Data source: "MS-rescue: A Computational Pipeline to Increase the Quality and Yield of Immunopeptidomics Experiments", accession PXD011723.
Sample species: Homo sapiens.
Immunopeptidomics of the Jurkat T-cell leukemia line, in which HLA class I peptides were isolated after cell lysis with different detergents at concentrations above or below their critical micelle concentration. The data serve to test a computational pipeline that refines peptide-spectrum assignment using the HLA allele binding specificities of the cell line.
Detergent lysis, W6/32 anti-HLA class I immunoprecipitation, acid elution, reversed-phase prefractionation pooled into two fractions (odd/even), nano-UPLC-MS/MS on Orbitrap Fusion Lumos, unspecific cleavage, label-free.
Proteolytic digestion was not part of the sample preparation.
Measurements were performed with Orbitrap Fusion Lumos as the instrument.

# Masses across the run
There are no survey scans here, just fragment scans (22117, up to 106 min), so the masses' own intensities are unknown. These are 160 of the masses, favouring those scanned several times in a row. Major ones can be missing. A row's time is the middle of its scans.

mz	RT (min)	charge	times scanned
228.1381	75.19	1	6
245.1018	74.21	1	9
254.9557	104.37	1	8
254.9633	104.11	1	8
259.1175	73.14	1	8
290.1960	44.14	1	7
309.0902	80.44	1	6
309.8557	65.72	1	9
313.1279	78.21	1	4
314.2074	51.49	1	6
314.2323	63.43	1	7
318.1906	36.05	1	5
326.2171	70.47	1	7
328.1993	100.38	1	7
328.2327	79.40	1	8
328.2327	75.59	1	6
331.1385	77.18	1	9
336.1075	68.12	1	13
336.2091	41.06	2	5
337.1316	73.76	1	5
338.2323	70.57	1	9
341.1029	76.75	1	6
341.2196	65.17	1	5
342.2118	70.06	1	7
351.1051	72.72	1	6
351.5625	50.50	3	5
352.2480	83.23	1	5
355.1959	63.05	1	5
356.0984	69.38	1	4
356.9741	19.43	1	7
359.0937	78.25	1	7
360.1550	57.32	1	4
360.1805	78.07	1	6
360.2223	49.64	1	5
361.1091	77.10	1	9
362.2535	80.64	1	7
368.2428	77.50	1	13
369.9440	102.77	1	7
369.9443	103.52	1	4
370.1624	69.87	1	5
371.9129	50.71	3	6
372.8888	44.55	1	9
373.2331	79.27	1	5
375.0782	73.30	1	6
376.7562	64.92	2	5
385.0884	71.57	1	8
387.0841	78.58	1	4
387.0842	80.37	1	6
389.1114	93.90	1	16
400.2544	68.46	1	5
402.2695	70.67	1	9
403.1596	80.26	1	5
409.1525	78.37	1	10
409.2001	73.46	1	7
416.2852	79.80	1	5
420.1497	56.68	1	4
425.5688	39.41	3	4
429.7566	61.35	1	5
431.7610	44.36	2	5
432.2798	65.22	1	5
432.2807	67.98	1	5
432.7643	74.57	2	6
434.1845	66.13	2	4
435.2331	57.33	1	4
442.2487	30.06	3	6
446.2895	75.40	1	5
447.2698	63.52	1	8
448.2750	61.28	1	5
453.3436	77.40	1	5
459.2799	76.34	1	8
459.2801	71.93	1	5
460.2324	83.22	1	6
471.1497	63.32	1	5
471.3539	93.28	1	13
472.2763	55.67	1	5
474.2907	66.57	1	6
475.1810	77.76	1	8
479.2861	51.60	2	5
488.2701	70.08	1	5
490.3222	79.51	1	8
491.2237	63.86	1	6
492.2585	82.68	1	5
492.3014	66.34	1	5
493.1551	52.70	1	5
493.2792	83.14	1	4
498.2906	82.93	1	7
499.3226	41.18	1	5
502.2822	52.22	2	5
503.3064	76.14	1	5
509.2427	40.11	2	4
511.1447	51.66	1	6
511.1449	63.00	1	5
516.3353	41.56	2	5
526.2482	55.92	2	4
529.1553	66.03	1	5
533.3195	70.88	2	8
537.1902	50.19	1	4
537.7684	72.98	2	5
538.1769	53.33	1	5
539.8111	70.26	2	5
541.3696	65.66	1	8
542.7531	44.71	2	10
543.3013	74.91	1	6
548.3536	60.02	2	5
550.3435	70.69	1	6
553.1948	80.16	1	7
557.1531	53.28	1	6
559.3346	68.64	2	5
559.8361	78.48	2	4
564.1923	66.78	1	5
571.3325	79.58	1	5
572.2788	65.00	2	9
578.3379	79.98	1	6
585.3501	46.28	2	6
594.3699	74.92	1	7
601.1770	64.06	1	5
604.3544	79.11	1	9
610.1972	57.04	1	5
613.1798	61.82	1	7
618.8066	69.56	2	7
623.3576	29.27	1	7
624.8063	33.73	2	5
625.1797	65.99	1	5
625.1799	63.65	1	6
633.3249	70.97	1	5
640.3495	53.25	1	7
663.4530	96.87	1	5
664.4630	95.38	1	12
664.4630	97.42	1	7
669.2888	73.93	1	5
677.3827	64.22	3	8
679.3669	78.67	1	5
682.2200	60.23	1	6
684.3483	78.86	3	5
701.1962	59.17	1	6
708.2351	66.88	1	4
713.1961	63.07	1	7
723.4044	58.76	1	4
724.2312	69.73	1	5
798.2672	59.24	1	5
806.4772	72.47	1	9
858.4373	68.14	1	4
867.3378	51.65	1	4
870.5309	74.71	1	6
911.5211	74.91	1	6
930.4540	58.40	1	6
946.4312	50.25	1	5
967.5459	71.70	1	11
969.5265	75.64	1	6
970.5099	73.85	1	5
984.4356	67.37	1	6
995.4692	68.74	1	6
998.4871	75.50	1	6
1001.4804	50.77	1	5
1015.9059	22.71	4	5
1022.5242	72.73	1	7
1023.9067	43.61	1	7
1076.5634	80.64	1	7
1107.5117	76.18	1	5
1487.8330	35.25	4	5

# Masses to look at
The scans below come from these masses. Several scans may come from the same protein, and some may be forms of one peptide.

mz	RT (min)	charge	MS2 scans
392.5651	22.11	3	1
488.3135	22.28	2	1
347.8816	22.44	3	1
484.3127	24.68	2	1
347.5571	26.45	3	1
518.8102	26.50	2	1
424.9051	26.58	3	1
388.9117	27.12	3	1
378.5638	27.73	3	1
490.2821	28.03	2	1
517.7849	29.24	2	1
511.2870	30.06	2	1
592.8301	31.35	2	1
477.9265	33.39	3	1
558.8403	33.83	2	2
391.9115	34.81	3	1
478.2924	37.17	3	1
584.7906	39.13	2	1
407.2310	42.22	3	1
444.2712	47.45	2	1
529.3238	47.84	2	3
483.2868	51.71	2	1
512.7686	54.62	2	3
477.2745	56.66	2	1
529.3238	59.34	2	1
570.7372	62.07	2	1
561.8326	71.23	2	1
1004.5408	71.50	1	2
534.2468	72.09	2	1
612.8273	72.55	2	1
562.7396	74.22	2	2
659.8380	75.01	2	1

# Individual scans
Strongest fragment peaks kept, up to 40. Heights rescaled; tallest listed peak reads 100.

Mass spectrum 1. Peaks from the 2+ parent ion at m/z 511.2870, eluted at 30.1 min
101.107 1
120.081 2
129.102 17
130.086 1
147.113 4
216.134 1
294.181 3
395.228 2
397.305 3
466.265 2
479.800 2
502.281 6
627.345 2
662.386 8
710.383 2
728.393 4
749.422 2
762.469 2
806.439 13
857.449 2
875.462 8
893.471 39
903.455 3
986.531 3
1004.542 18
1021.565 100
Assignments: 101.107 [a1]; 120.081 [imm F]; 129.102 [y1-H2O]; 130.086 [y1-NH3]; 147.113 [y1]; 216.134 [b2]; 294.181 [y2]; 395.228 [y3]; 466.265 [y4]; 502.281 [parent-H2O^2]; 627.345 [b7]; 662.386 [y6]; 710.383 [b8-H2O]; 728.393 [b8]; 749.422 [y7]; 806.439 [y8]; 857.449 [b9-H2O]; 875.462 [b9]; 893.471 [y9]; 1021.565 [parent]
Proposed peptide: KSGSPVATFK
Probability: 0.99

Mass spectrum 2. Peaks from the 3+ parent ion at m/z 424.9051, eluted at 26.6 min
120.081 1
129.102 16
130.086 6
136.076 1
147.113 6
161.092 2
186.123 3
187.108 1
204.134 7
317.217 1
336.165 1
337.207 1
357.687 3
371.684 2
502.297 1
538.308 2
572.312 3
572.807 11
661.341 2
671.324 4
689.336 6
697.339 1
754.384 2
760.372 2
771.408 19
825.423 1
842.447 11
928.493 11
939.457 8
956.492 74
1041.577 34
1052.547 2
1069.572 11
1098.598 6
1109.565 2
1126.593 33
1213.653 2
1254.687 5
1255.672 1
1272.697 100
Assignments: 129.102 [y1-H2O]; 130.086 [y1-NH3]; 147.113 [y1]; 186.123 [y2-H2O]; 187.108 [y2-NH3]; 204.134 [y2]; 317.217 [y3]; 502.297 [y5]; 538.308 [b4-NH3]; 754.384 [b6-NH3]; 771.408 [b6]; 825.423 [b7-NH3]; 842.447 [b7]; 928.493 [a8]; 939.457 [b8-NH3]; 956.492 [b8]; 1041.577 [a9]; 1052.547 [b9-NH3]; 1069.572 [b9]; 1098.598 [a10]; 1109.565 [b10-NH3]; 1126.593 [b10]; 1272.697 [parent]
Proposed peptide: RLRETDANLGK
Probability: 0.99

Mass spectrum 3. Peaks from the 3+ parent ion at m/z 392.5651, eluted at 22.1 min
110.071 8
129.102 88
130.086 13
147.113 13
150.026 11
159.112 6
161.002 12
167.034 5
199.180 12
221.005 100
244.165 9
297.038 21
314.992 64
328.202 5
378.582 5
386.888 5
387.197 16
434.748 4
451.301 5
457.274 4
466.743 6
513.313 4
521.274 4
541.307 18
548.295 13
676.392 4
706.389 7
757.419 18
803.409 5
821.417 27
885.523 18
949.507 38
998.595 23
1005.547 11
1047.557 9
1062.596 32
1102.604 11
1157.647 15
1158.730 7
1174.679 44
Assignments: 129.102 [y1-H2O]; 130.086 [y1-NH3]; 147.113 [y1]; 199.180 [a2]; 386.888 [parent-NH3^3]; 457.274 [y4-CH4SO]; 466.743 [y8-NH3^2]; 521.274 [y4]; 706.389 [y6]; 757.419 [y7-CH4SO]; 803.409 [y7-H2O]; 821.417 [y7]; 949.507 [y8]; 998.595 [y9-CH4SO]; 1062.596 [y9]
Proposed peptide: ILKDGKM(+15.99)VQK
Probability: 0.99

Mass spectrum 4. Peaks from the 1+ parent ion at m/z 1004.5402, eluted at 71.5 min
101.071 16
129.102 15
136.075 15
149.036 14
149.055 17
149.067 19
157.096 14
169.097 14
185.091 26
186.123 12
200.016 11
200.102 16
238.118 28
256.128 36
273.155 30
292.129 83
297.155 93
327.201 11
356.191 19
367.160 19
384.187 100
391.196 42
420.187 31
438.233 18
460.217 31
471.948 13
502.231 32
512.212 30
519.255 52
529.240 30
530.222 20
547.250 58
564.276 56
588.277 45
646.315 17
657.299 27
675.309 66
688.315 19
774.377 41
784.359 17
Assignments: 101.071 [imm Q]; 136.075 [imm Y]; 157.096 [a2]; 185.091 [b2]; 256.128 [b3]; 297.155 [internal PAQ]; 327.201 [internal QVV]; 356.191 [a4]; 367.160 [b4-NH3]; 384.187 [b4]; 391.196 [internal YQV]; 420.187 [internal QYQ]; 460.217 [internal PAQY]; 519.255 [a5]; 529.240 [b5-H2O]; 530.222 [b5-NH3]; 547.250 [b5]; 588.277 [internal PAQYQ]; 657.299 [b6-H2O]; 675.309 [b6]; 774.377 [b7]
Proposed peptide: SPAQYQVVL
Probability: 0.99

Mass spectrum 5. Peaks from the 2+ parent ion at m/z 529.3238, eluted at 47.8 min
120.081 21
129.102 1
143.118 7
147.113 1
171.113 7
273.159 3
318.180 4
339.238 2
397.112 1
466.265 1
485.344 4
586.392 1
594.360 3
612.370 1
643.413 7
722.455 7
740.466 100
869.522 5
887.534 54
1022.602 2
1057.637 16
Assignments: 120.081 [imm F]; 129.102 [y1-H2O]; 143.118 [a2]; 147.113 [y1]; 171.113 [b2]; 318.180 [b3]; 339.238 [internal PLK]; 466.265 [internal PGTPL]; 485.344 [y4]; 586.392 [y5]; 594.360 [internal PGTPLK]; 643.413 [y6]; 722.455 [y7-H2O]; 740.466 [y7]; 869.522 [y8-H2O]; 887.534 [y8]; 1057.637 [parent]
Proposed peptide: GIFPGTPLKK
Probability: 0.99

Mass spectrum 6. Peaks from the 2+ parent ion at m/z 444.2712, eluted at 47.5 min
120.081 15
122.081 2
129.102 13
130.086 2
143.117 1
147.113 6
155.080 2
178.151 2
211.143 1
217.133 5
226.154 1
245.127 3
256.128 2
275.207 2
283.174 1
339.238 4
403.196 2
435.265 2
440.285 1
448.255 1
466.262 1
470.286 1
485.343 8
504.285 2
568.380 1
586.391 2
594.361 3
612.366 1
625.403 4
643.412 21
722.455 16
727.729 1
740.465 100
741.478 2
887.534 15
Relative to scan 5, the neutral mass is about 170.11 Da lighter. Shared peaks include scan 5's y1, y4, y5, y6 and y7.
Assignments: 120.081 [imm F]; 129.102 [y1-H2O]; 130.086 [y1-NH3]; 147.113 [y1]; 155.080 [internal PG]; 211.143 [internal PL]; 217.133 [a2]; 245.127 [b2]; 256.128 [internal PGT]; 275.207 [y2]; 339.238 [internal PLK]; 403.196 [b4]; 435.265 [parent-H2O^2]; 440.285 [internal TPLK]; 466.262 [internal PGTPL]; 485.343 [y4]; 568.380 [y5-H2O]; 586.391 [y5]; 594.361 [internal PGTPLK]; 625.403 [y6-H2O]; 643.412 [y6]; 722.455 [y7-H2O]; 740.465 [y7]; 887.534 [parent]
Proposed peptide: FPGTPLKK
Probability: 0.99

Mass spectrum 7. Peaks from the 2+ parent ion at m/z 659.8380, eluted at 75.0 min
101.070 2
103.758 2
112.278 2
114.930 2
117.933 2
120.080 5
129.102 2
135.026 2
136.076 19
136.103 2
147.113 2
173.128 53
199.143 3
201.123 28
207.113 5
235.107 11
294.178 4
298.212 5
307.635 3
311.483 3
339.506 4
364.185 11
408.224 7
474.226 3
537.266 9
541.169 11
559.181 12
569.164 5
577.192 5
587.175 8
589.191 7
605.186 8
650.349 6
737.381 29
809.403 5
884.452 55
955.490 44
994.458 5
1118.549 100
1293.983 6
Assignments: 120.080 [imm F]; 129.102 [y1-H2O]; 136.076 [imm Y]; 147.113 [y1]; 173.128 [a2]; 201.123 [b2]; 207.113 [internal YA-CO]; 235.107 [internal YA]; 294.178 [y2]; 364.185 [b3]; 408.224 [y3]; 537.266 [y4]; 650.349 [y5]; 737.381 [y6]; 884.452 [y7]; 955.490 [y8]; 1118.549 [y9]
Proposed peptide: TVYAFSIENFK
Probability: 0.99

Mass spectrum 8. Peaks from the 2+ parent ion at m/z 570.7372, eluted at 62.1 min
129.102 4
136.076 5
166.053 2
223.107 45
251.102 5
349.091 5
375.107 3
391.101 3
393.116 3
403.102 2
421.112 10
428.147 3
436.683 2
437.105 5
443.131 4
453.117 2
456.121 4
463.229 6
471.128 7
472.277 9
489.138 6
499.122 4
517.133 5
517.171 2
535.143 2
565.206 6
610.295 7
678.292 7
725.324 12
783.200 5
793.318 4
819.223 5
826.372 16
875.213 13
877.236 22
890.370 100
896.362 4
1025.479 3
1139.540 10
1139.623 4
Assignments: 136.076 [imm Y]; 166.053 [y1]; 223.107 [a2]; 251.102 [b2]; 428.147 [y3]; 436.683 [y7-H2O^2]; 463.229 [internal PDIH]; 565.206 [y4]; 610.295 [internal PDIHF]; 678.292 [y5]; 725.324 [internal PDIHFD]; 793.318 [y6]; 826.372 [y7-CH4SO]; 890.370 [y7]
Proposed peptide: SYPDIHFDM(+15.99)
Probability: 0.99

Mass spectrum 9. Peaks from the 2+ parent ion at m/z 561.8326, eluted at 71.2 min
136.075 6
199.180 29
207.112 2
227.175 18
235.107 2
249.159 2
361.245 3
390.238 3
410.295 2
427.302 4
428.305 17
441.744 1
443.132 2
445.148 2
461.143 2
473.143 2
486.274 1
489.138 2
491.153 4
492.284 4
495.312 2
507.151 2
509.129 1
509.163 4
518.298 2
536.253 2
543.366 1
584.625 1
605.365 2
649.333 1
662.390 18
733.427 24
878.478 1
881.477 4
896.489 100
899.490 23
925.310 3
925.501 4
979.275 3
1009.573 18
Assignments: 136.075 [imm Y]; 199.180 [a2]; 207.112 [internal YA-CO]; 227.175 [b2]; 235.107 [internal YA]; 361.245 [y3]; 390.238 [b3]; 492.284 [y4]; 518.298 [b5]; 605.365 [y5]; 662.390 [y6]; 733.427 [y7]; 878.478 [y8-H2O]; 896.489 [y8]; 1009.573 [y9]
Proposed peptide: ILYAGIMLTK
Probability: 0.99

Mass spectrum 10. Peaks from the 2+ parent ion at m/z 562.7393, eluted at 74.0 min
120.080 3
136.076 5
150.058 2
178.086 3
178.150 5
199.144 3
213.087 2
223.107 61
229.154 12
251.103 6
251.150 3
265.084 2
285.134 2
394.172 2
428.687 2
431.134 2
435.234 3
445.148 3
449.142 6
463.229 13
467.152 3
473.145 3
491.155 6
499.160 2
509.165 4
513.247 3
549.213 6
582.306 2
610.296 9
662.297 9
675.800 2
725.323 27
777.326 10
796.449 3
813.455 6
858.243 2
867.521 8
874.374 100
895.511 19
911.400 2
Relative to scan 8, the neutral mass is about 16.00 Da lighter. Recurring here: that scan's b2. Moved by the same mass: that scan's y1 to 150.058, y4 to 549.213, y5 to 662.297, y6 to 777.326, y7 to 874.374.
Assignments: 120.080 [imm F]; 136.076 [imm Y]; 150.058 [y1]; 213.087 [internal PD]; 223.107 [a2]; 251.103 [b2]; 251.150 [internal IH]; 265.084 [y2]; 285.134 [internal HF]; 428.687 [y7-H2O^2]; 463.229 [internal PDIH]; 513.247 [internal DIHF]; 549.213 [y4]; 610.296 [internal PDIHF]; 662.297 [y5]; 725.323 [internal PDIHFD]; 777.326 [y6]; 874.374 [y7]
Proposed peptide: SYPDIHFDM
Probability: 0.99

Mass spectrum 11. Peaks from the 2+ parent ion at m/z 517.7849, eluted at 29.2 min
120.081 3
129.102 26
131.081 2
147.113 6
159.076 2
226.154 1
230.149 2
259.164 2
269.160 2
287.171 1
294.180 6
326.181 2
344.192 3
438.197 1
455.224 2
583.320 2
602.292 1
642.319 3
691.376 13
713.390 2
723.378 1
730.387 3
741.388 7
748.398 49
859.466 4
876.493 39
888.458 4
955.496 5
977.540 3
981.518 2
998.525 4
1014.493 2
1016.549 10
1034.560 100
Assignments: 120.081 [imm F]; 129.102 [y1-H2O]; 131.081 [a2]; 147.113 [y1]; 159.076 [b2]; 230.149 [internal TK]; 269.160 [b3-H2O]; 287.171 [b3]; 294.180 [y2]; 326.181 [b4-H2O]; 344.192 [b4]; 642.319 [b7]; 691.376 [y6]; 713.390 [a8]; 723.378 [b8-H2O]; 730.387 [y7-H2O]; 741.388 [b8]; 748.398 [y7]; 859.466 [y8-NH3]; 876.493 [y8]; 888.458 [b9]; 977.540 [y9]; 1034.560 [parent]
Proposed peptide: GTKGPSNVFK
Probability: 0.99

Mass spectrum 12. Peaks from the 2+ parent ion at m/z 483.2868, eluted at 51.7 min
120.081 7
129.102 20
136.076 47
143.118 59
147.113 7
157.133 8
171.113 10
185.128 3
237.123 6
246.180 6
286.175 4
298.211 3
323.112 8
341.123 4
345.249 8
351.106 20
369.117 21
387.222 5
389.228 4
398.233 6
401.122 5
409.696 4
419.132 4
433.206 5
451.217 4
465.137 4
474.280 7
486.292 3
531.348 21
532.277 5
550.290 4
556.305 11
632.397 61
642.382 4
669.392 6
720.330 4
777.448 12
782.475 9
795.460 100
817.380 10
Assignments: 129.102 [y1-H2O]; 136.076 [imm Y]; 143.118 [a2]; 147.113 [y1]; 171.113 [b2]; 246.180 [y2]; 286.175 [internal SVV]; 298.211 [internal VVV]; 345.249 [y3]; 387.222 [internal TSVV]; 389.228 [y7-H2O^2]; 398.233 [y7^2]; 451.217 [internal YTSV]; 474.280 [parent-H2O^2]; 531.348 [y5]; 632.397 [y6]; 777.448 [y7-H2O]; 795.460 [y7]
Proposed peptide: GLYTSVVVK
Probability: 0.99

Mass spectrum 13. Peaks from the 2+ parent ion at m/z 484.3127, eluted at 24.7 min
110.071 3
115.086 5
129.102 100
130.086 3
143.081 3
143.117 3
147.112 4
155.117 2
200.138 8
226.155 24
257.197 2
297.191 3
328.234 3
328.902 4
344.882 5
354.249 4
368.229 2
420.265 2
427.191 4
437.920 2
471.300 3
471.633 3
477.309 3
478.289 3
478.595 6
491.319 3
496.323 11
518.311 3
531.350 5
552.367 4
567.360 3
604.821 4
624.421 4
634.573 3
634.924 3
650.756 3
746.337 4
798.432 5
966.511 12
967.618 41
Assignments: no assignments
Proposed peptide: unassigned

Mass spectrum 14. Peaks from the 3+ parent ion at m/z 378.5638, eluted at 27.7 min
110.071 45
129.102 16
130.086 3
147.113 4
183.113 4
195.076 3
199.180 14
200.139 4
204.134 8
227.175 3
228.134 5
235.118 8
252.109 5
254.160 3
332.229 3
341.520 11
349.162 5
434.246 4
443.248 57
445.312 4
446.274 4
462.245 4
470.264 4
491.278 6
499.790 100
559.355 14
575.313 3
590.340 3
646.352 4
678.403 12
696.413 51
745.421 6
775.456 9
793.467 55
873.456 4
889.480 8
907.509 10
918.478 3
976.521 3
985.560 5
Assignments: 110.071 [imm H]; 129.102 [y1-H2O]; 130.086 [y1-NH3]; 147.113 [y1]; 199.180 [a2]; 200.139 [internal IN-CO]; 204.134 [y2]; 227.175 [b2]; 228.134 [internal IN]; 235.118 [internal PH]; 252.109 [internal HN]; 332.229 [y3]; 349.162 [internal NPH]; 445.312 [y4]; 462.245 [internal INPH]; 559.355 [y5]; 590.340 [internal PHNLK]; 696.413 [y6]; 793.467 [y7]; 907.509 [y8]
Proposed peptide: IINPHNLKGK
Probability: 0.99

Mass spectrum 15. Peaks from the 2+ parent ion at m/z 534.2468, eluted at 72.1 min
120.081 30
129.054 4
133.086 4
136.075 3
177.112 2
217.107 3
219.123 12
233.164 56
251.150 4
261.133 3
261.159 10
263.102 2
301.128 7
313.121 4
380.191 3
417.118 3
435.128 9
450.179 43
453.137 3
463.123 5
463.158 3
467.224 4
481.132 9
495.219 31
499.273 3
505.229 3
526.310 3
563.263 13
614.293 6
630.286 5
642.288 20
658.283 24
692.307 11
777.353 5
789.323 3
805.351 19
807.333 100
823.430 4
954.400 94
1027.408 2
Assignments: 120.081 [imm F]; 136.075 [imm Y]; 233.164 [a2]; 251.150 [internal IH]; 261.159 [b2]; 263.102 [internal FD]; 301.128 [internal HY]; 313.121 [y2]; 380.191 [internal EIH]; 450.179 [y3]; 495.219 [internal DEIH]; 505.229 [b4]; 563.263 [y4]; 692.307 [y5]; 789.323 [y6-H2O]; 807.333 [y6]; 954.400 [y7]
Proposed peptide: IFDEIHYM
Probability: 0.99

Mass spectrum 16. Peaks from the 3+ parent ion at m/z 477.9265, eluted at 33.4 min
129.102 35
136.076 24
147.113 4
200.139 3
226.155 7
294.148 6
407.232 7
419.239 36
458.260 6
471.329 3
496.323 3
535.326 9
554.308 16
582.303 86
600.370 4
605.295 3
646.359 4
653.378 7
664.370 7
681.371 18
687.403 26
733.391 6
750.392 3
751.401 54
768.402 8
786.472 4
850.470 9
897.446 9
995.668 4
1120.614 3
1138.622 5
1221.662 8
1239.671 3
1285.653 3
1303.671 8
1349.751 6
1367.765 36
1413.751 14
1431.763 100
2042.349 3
Assignments: 129.102 [y1-H2O]; 136.076 [imm Y]; 147.113 [y1]; 294.148 [y2]; 407.232 [y3]; 419.239 [b3]; 458.260 [internal SEKI]; 471.329 [y4-CH4SO]; 535.326 [y4]; 554.308 [a4]; 582.303 [b4]; 600.370 [y5-CH4SO]; 646.359 [y5-H2O]; 653.378 [a5]; 664.370 [y5]; 681.371 [b5]; 687.403 [y6-CH4SO]; 733.391 [y6-H2O]; 750.392 [b6-H2O]; 751.401 [y6]; 768.402 [b6]; 786.472 [y7-CH4SO]; 850.470 [y7]; 897.446 [b7]; 1120.614 [b9-H2O]; 1138.622 [b9]; 1221.662 [b10-CH4SO]; 1285.653 [b10]; 1431.763 [parent]
Proposed peptide: RVYYVSEKIM(+15.99)K
Probability: 0.99

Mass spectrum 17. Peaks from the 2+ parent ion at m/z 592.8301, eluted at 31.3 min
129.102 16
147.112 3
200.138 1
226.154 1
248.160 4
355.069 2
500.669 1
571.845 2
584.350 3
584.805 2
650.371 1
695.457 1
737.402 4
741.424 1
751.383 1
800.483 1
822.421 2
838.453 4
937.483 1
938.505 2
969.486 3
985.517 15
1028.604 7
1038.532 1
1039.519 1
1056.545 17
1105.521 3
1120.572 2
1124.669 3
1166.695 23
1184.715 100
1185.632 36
Assignments: 129.102 [y1-H2O]; 147.112 [y1]; 200.138 [b2]; 248.160 [y2]; 650.371 [y6]; 737.402 [y7]; 838.453 [y8]; 937.483 [b9]; 985.517 [y9]; 1038.532 [b10]; 1039.519 [y10-NH3]; 1056.545 [y10]
Proposed peptide: KAFTSSTTLTK
Probability: 0.99

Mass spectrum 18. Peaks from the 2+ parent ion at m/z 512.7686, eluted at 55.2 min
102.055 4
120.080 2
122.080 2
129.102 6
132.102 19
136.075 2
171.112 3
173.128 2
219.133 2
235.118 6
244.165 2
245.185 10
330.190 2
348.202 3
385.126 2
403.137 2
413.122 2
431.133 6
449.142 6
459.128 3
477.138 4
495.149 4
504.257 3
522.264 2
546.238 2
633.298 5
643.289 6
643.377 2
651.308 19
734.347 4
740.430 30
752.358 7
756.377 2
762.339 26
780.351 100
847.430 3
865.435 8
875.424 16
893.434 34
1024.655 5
Assignments: 102.055 [imm E]; 132.102 [y1]; 235.118 [b2]; 245.185 [y2]; 330.190 [b3-H2O]; 348.202 [b3]; 504.257 [parent-NH3^2]; 522.264 [b5]; 633.298 [b6-H2O]; 643.289 [internal PISSEE]; 651.308 [b6]; 752.358 [a7]; 762.339 [b7-H2O]; 780.351 [b7]; 865.435 [a8]; 875.424 [b8-H2O]; 893.434 [b8]
Proposed peptide: HPISSEELL
Probability: 0.99

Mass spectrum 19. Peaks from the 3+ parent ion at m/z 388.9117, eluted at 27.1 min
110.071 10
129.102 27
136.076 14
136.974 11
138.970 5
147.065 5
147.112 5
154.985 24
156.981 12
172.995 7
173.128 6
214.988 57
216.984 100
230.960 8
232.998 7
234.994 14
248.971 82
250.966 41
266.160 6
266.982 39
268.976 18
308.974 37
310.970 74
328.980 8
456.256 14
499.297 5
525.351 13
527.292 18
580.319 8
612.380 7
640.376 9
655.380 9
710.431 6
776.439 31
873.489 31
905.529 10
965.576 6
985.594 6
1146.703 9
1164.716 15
Assignments: 110.071 [imm H]; 129.102 [y1-H2O]; 147.112 [y1]; 456.256 [b4]; 499.297 [a5]; 525.351 [y4]; 527.292 [b5]; 612.380 [a6]; 640.376 [b6]; 905.529 [b8]; 1164.716 [parent]
Proposed peptide: RVAEALHKLK
Probability: 0.90

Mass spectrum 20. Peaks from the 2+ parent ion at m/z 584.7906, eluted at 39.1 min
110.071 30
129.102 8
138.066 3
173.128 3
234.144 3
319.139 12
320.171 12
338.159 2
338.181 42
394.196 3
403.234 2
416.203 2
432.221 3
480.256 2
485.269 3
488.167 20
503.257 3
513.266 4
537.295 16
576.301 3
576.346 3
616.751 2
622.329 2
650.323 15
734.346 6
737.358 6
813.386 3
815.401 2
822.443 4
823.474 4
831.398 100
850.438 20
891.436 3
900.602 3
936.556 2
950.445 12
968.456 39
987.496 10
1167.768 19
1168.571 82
Assignments: 110.071 [imm H]; 173.128 [a2]; 319.139 [y2]; 320.171 [b3-H2O]; 338.181 [b3]; 416.203 [y8^2]; 432.221 [y3]; 503.257 [y4]; 513.266 [internal PGSSAL]; 734.346 [y7]; 737.358 [b8]; 813.386 [y8-H2O]; 822.443 [a9]; 831.398 [y8]; 850.438 [b9]; 950.445 [y9-H2O]; 968.456 [y9]; 987.496 [b10]; 1168.571 [parent]
Proposed peptide: SLHPGSSALHY
Probability: 0.99

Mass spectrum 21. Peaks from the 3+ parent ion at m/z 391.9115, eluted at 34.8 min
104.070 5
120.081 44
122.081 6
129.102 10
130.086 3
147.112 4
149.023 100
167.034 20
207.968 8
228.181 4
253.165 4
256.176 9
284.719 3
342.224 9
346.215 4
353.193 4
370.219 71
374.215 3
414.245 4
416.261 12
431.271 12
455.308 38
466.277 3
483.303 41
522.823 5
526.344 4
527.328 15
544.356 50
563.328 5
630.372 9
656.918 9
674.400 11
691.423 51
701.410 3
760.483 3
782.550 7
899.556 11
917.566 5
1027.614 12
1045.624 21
Assignments: 120.081 [b2-NH3^2]; 129.102 [y1-H2O]; 130.086 [y1-NH3]; 147.112 [y1]; 228.181 [a2]; 256.176 [b2]; 342.224 [a3]; 346.215 [y5^2]; 353.193 [b3-NH3]; 370.219 [b3]; 414.245 [y3-NH3]; 431.271 [y3]; 455.308 [a4]; 466.277 [b4-NH3]; 483.303 [b4]; 526.344 [y4-H2O]; 527.328 [y4-NH3]; 544.356 [y4]; 630.372 [b5]; 674.400 [y5-NH3]; 691.423 [y5]; 899.556 [b7]; 1027.614 [b8]
Proposed peptide: RVNIFLRQK
Probability: 0.99

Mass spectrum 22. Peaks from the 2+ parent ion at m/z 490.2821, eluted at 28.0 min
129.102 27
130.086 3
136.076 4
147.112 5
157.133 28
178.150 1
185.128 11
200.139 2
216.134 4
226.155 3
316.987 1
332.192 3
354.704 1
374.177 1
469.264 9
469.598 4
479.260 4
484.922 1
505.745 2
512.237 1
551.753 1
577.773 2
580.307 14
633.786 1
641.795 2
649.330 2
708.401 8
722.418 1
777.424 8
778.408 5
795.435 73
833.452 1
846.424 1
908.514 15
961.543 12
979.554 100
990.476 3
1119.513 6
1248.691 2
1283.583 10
Assignments: 129.102 [y1-H2O]; 130.086 [y1-NH3]; 147.112 [y1]; 157.133 [a2]; 185.128 [b2]; 216.134 [internal SK]; 332.192 [y3]; 354.704 [y6^2]; 479.260 [y4]; 580.307 [y5]; 708.401 [y6]; 777.424 [y7-H2O]; 778.408 [y7-NH3]; 795.435 [y7]; 833.452 [b8]; 908.514 [y8]; 979.554 [parent]
Proposed peptide: ALSKTFGQK
Probability: 0.99

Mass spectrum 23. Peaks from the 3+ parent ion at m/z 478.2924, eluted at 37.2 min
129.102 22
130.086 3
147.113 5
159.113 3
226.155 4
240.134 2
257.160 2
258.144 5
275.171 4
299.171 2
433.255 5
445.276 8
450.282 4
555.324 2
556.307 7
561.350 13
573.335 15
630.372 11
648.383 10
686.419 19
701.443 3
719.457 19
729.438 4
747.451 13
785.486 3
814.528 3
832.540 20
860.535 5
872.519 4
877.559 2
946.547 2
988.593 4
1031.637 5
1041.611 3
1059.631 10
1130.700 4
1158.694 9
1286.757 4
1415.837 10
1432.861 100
Assignments: 129.102 [y1-H2O]; 130.086 [y1-NH3]; 147.113 [y1]; 257.160 [y2-H2O]; 258.144 [y2-NH3]; 275.171 [y2]; 299.171 [internal QAV]; 433.255 [b3]; 445.276 [y4]; 556.307 [y5-NH3]; 561.350 [b4]; 573.335 [y5]; 630.372 [b5-H2O]; 648.383 [b5]; 686.419 [y6]; 719.457 [a6]; 729.438 [b6-H2O]; 747.451 [b6]; 785.486 [y7]; 832.540 [a7]; 860.535 [b7]; 872.519 [y8]; 988.593 [b8]; 1031.637 [a9]; 1041.611 [b9-H2O]; 1059.631 [b9]; 1130.700 [a10]; 1158.694 [b10]; 1286.757 [b11]; 1432.861 [parent]
Proposed peptide: RIYKSVIQAVQK
Probability: 0.85
Other contenders: RIYKSVLQAVQK - 0.10
The sequence fits with Ile and with Leu.

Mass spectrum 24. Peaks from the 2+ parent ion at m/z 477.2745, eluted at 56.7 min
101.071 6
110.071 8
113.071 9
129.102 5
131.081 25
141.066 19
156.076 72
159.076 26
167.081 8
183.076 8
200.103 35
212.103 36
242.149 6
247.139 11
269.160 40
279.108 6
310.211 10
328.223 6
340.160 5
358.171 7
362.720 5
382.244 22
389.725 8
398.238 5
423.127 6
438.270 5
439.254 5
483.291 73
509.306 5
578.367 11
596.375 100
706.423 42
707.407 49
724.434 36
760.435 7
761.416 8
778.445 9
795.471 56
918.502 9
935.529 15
Assignments: 101.071 [imm Q]; 110.071 [imm H]; 131.081 [a2]; 141.066 [b2-H2O]; 156.076 [y1]; 159.076 [b2]; 200.103 [internal AQ]; 212.103 [b3-H2O]; 242.149 [y4^2]; 269.160 [y2]; 310.211 [internal LTL-H2O]; 328.223 [internal LTL]; 340.160 [b4-H2O]; 358.171 [b4]; 362.720 [y6^2]; 382.244 [y3]; 389.725 [y7-NH3^2]; 398.238 [y7^2]; 483.291 [y4]; 578.367 [y5-H2O]; 596.375 [y5]; 706.423 [y6-H2O]; 707.407 [y6-NH3]; 724.434 [y6]; 778.445 [y7-NH3]; 795.471 [y7]
Proposed peptide: GTAQLTLLH
Probability: 0.99

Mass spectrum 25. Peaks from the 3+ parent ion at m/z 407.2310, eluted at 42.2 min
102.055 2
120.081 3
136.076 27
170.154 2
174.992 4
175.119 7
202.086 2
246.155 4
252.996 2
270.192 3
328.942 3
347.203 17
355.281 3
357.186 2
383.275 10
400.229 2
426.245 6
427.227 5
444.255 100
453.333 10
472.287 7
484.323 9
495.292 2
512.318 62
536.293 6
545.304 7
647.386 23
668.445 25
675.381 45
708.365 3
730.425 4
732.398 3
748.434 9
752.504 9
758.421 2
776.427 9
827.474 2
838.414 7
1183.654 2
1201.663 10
Assignments: 102.055 [imm E]; 136.076 [imm Y]; 175.119 [y1]; 246.155 [y2]; 270.192 [b2]; 347.203 [y3]; 355.281 [a3]; 383.275 [b3]; 426.245 [y4-H2O]; 427.227 [y4-NH3]; 444.255 [y4]; 484.323 [a4]; 495.292 [b4-NH3]; 512.318 [b4]; 545.304 [y5]; 647.386 [a5]; 675.381 [b5]; 708.365 [y6]; 748.434 [a6]; 758.421 [b6-H2O]; 776.427 [b6]
Proposed peptide: RLLEYTPTAR
Probability: 0.99

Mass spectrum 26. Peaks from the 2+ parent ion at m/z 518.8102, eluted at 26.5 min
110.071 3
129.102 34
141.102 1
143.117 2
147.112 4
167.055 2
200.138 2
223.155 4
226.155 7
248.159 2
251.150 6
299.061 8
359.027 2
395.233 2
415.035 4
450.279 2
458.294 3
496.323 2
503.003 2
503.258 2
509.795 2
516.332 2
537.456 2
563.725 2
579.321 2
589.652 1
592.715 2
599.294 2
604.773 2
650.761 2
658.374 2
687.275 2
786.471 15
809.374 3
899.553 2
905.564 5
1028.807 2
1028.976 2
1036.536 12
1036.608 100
Assignments: 110.071 [imm H]; 129.102 [y1-H2O]; 147.112 [y1]; 223.155 [a2]; 248.159 [y2]; 251.150 [b2]; 395.233 [b7^2]; 450.279 [b4]; 458.294 [y4]; 579.321 [b5]; 658.374 [y6]; 786.471 [y7]; 899.553 [y8]; 1036.608 [parent]
Proposed peptide: HLKAEPLTK
Probability: 0.99

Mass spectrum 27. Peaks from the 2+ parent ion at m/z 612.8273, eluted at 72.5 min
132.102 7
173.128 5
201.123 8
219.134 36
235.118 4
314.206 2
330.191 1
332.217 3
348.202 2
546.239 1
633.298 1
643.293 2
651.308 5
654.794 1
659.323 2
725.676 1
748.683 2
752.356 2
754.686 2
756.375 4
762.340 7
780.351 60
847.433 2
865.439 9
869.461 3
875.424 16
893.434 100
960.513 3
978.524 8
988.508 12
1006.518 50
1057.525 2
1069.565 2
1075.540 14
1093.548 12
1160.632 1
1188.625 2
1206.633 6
Against scan 18, this peptide measures about 200.12 Da heavier. The peaks in common include that scan's b2, b3, b6, b7, b8 and y1.
Assignments: 132.102 [y1]; 201.123 [y2-H2O]; 219.134 [y2]; 235.118 [b2]; 314.206 [y3-H2O]; 330.191 [b3-H2O]; 332.217 [y3]; 348.202 [b3]; 633.298 [b6-H2O]; 643.293 [internal PISSEE]; 651.308 [b6]; 752.356 [a7]; 762.340 [b7-H2O]; 780.351 [b7]; 865.439 [a8]; 875.424 [b8-H2O]; 893.434 [b8]; 978.524 [a9]; 988.508 [b9-H2O]; 1006.518 [b9]; 1075.540 [b10-H2O]; 1093.548 [b10]
Proposed peptide: HPISSEELLSL
Probability: 0.99

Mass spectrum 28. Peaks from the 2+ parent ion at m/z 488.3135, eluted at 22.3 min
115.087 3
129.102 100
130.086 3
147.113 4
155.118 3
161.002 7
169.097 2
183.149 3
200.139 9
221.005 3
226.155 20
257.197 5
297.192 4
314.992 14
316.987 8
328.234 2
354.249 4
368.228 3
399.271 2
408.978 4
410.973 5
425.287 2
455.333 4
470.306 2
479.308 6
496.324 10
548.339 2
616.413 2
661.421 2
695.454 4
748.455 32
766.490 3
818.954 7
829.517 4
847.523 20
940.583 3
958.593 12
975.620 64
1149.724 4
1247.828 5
Assignments: 129.102 [y1-H2O]; 130.086 [y1-NH3]; 147.113 [y1]; 200.139 [y2-H2O]; 297.192 [b3-H2O]; 479.308 [parent-H2O^2]; 548.339 [y5]; 661.421 [y6]; 748.455 [y7]; 829.517 [b8]; 847.523 [y8]; 975.620 [parent]
Proposed peptide: KVSLTKTAK
Probability: 0.99

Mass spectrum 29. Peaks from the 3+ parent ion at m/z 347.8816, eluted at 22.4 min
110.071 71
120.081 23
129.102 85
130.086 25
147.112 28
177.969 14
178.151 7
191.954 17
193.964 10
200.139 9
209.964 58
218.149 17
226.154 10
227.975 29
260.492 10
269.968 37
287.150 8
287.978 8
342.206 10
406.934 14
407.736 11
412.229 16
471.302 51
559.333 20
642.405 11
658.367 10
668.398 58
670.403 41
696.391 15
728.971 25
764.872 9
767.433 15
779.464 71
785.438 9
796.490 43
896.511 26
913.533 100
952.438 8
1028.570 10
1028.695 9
Assignments: 110.071 [imm H]; 120.081 [imm F]; 129.102 [y1-H2O]; 130.086 [y1-NH3]; 147.112 [y1]; 200.139 [y2-H2O]; 218.149 [y2]; 342.206 [parent-NH3^3]; 407.736 [y7^2]; 412.229 [y4]; 658.367 [y6]; 670.403 [b6-NH3]; 896.511 [y8-NH3]; 913.533 [y8]
Proposed peptide: KVRFVGHAK
Probability: 0.99

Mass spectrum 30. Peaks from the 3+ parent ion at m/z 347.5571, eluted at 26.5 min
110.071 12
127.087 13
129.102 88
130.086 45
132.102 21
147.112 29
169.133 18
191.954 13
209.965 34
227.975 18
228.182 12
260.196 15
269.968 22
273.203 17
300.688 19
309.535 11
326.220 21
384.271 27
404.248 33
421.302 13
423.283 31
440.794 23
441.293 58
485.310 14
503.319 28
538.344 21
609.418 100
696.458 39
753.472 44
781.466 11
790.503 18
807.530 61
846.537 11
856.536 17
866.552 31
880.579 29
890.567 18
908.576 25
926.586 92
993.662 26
Assignments: 129.102 [y1-H2O]; 130.086 [y1-NH3]; 147.112 [y1]; 228.182 [a2]; 260.196 [y2]; 300.688 [y6^2]; 384.271 [b3]; 404.248 [y4]; 423.283 [b4-H2O]; 441.293 [b4]; 485.310 [y5-H2O]; 503.319 [y5]; 538.344 [b5]; 753.472 [a8]; 781.466 [b8]
Proposed peptide: RVKGPVGSLK
Probability: 0.99

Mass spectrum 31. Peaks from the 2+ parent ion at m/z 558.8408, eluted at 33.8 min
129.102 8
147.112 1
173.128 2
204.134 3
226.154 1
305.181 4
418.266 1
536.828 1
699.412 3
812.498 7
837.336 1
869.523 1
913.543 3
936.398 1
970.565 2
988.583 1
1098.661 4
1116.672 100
Assignments: 129.102 [y1-H2O]; 147.112 [y1]; 173.128 [a2]; 204.134 [y2]; 305.181 [y3]; 418.266 [y4]; 699.412 [b6]; 812.498 [b7]; 913.543 [b8]; 970.565 [b9]; 1116.672 [parent]
Proposed peptide: TVRTQILTGK
Probability: 0.90

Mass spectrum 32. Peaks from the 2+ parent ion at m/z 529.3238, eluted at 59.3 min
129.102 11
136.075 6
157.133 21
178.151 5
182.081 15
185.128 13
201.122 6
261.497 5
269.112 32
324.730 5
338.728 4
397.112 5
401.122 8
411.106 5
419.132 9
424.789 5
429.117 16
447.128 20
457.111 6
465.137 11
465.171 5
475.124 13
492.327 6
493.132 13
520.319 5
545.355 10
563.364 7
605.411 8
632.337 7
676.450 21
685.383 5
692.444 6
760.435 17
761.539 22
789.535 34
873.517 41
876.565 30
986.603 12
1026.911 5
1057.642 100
Assignments: 136.075 [imm Y]; 157.133 [a2]; 182.081 [y1]; 185.128 [b2]; 201.122 [internal LS]; 269.112 [y2]; 338.728 [b6^2]; 492.327 [internal LLKH]; 520.319 [parent-H2O^2]; 545.355 [b5-H2O]; 563.364 [b5]; 632.337 [y5]; 676.450 [b6]; 760.435 [y6]; 761.539 [a7]; 789.535 [b7]; 873.517 [y7]; 876.565 [b8]; 986.603 [y8]; 1057.642 [parent]
Proposed peptide: ALLKHLLSY
Probability: 0.99

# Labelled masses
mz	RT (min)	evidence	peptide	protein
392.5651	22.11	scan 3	ILKDGKM(+15.99)VQK	ABCC4
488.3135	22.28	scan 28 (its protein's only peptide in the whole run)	KVSLTKTAK	MRTO4 (rests on one peptide)
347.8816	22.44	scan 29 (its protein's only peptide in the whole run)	KVRFVGHAK	TRNT1 (rests on one peptide)
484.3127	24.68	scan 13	unknown	-
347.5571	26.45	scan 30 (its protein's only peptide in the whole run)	RVKGPVGSLK	USP47 (rests on one peptide)
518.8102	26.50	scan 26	HLKAEPLTK	MACF1
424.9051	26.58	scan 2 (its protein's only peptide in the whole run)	RLRETDANLGK	VTI1A (rests on one peptide)
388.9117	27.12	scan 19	RVAEALHKLK	KIAA1191
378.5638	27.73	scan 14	IINPHNLKGK	MACF1
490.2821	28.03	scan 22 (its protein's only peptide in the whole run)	ALSKTFGQK	SMARCB1 (rests on one peptide)
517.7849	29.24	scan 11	GTKGPSNVFK	MTREX
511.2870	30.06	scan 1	KSGSPVATFK	GRWD1
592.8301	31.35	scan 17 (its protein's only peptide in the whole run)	KAFTSSTTLTK	ZNF721 (rests on one peptide)
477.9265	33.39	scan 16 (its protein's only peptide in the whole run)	RVYYVSEKIM(+15.99)K	NIP7 (rests on one peptide)
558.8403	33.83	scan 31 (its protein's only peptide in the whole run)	TVRTQILTGK	ITM2A (rests on one peptide)
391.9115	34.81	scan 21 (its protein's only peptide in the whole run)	RVNIFLRQK	GLRA3 (or a close relative) (rests on one peptide)
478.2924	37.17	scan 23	RIYKSVIQAVQK	RTN3 (or a close relative)
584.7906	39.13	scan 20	SLHPGSSALHY	BCAT1
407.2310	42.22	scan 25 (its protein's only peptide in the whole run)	RLLEYTPTAR	GSK3B (rests on one peptide)
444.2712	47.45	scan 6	FPGTPLKK	PROSER1
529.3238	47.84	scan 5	GIFPGTPLKK	PROSER1
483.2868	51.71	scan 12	GLYTSVVVK	SLC35A1
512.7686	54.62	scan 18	HPISSEELL	ETS1
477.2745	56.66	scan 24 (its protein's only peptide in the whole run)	GTAQLTLLH	AP5B1 (rests on one peptide)
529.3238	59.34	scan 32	ALLKHLLSY	SYNE2
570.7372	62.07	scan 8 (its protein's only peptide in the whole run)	SYPDIHFDM(+15.99)	IKZF2 (rests on one peptide)
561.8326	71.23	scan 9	ILYAGIMLTK	GART
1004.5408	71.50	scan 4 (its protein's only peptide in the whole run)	SPAQYQVVL	NAPRT (rests on one peptide)
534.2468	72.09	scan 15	IFDEIHYM	MTREX
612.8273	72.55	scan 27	HPISSEELLSL	ETS1
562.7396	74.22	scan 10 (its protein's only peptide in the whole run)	SYPDIHFDM	IKZF2 (rests on one peptide)
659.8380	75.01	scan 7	TVYAFSIENFK	DHDDS

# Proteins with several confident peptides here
- Scans 5 and 6: 2 peptides of Proline and serine-rich protein 1 (PROSER1, Q86XN7). These scans cover residues 157-166 of its 944 residues.
- Scans 11 and 15: 2 peptides of Exosome RNA helicase MTR4 (MTREX, P42285). These scans cover residues 250-257 and 367-376 of its 1042 residues.
- Scans 14 and 26: 2 peptides of Microtubule-actin cross-linking factor 1, isoforms 1/2/3/4/5 (MACF1, Q9UPN3). These scans cover residues 547-555 and 2872-2881 of its 7388 residues.
- Scans 18 and 27: 2 peptides of Protein C-ets-1 (ETS1, P14921). These scans cover residues 189-199 of its 441 residues.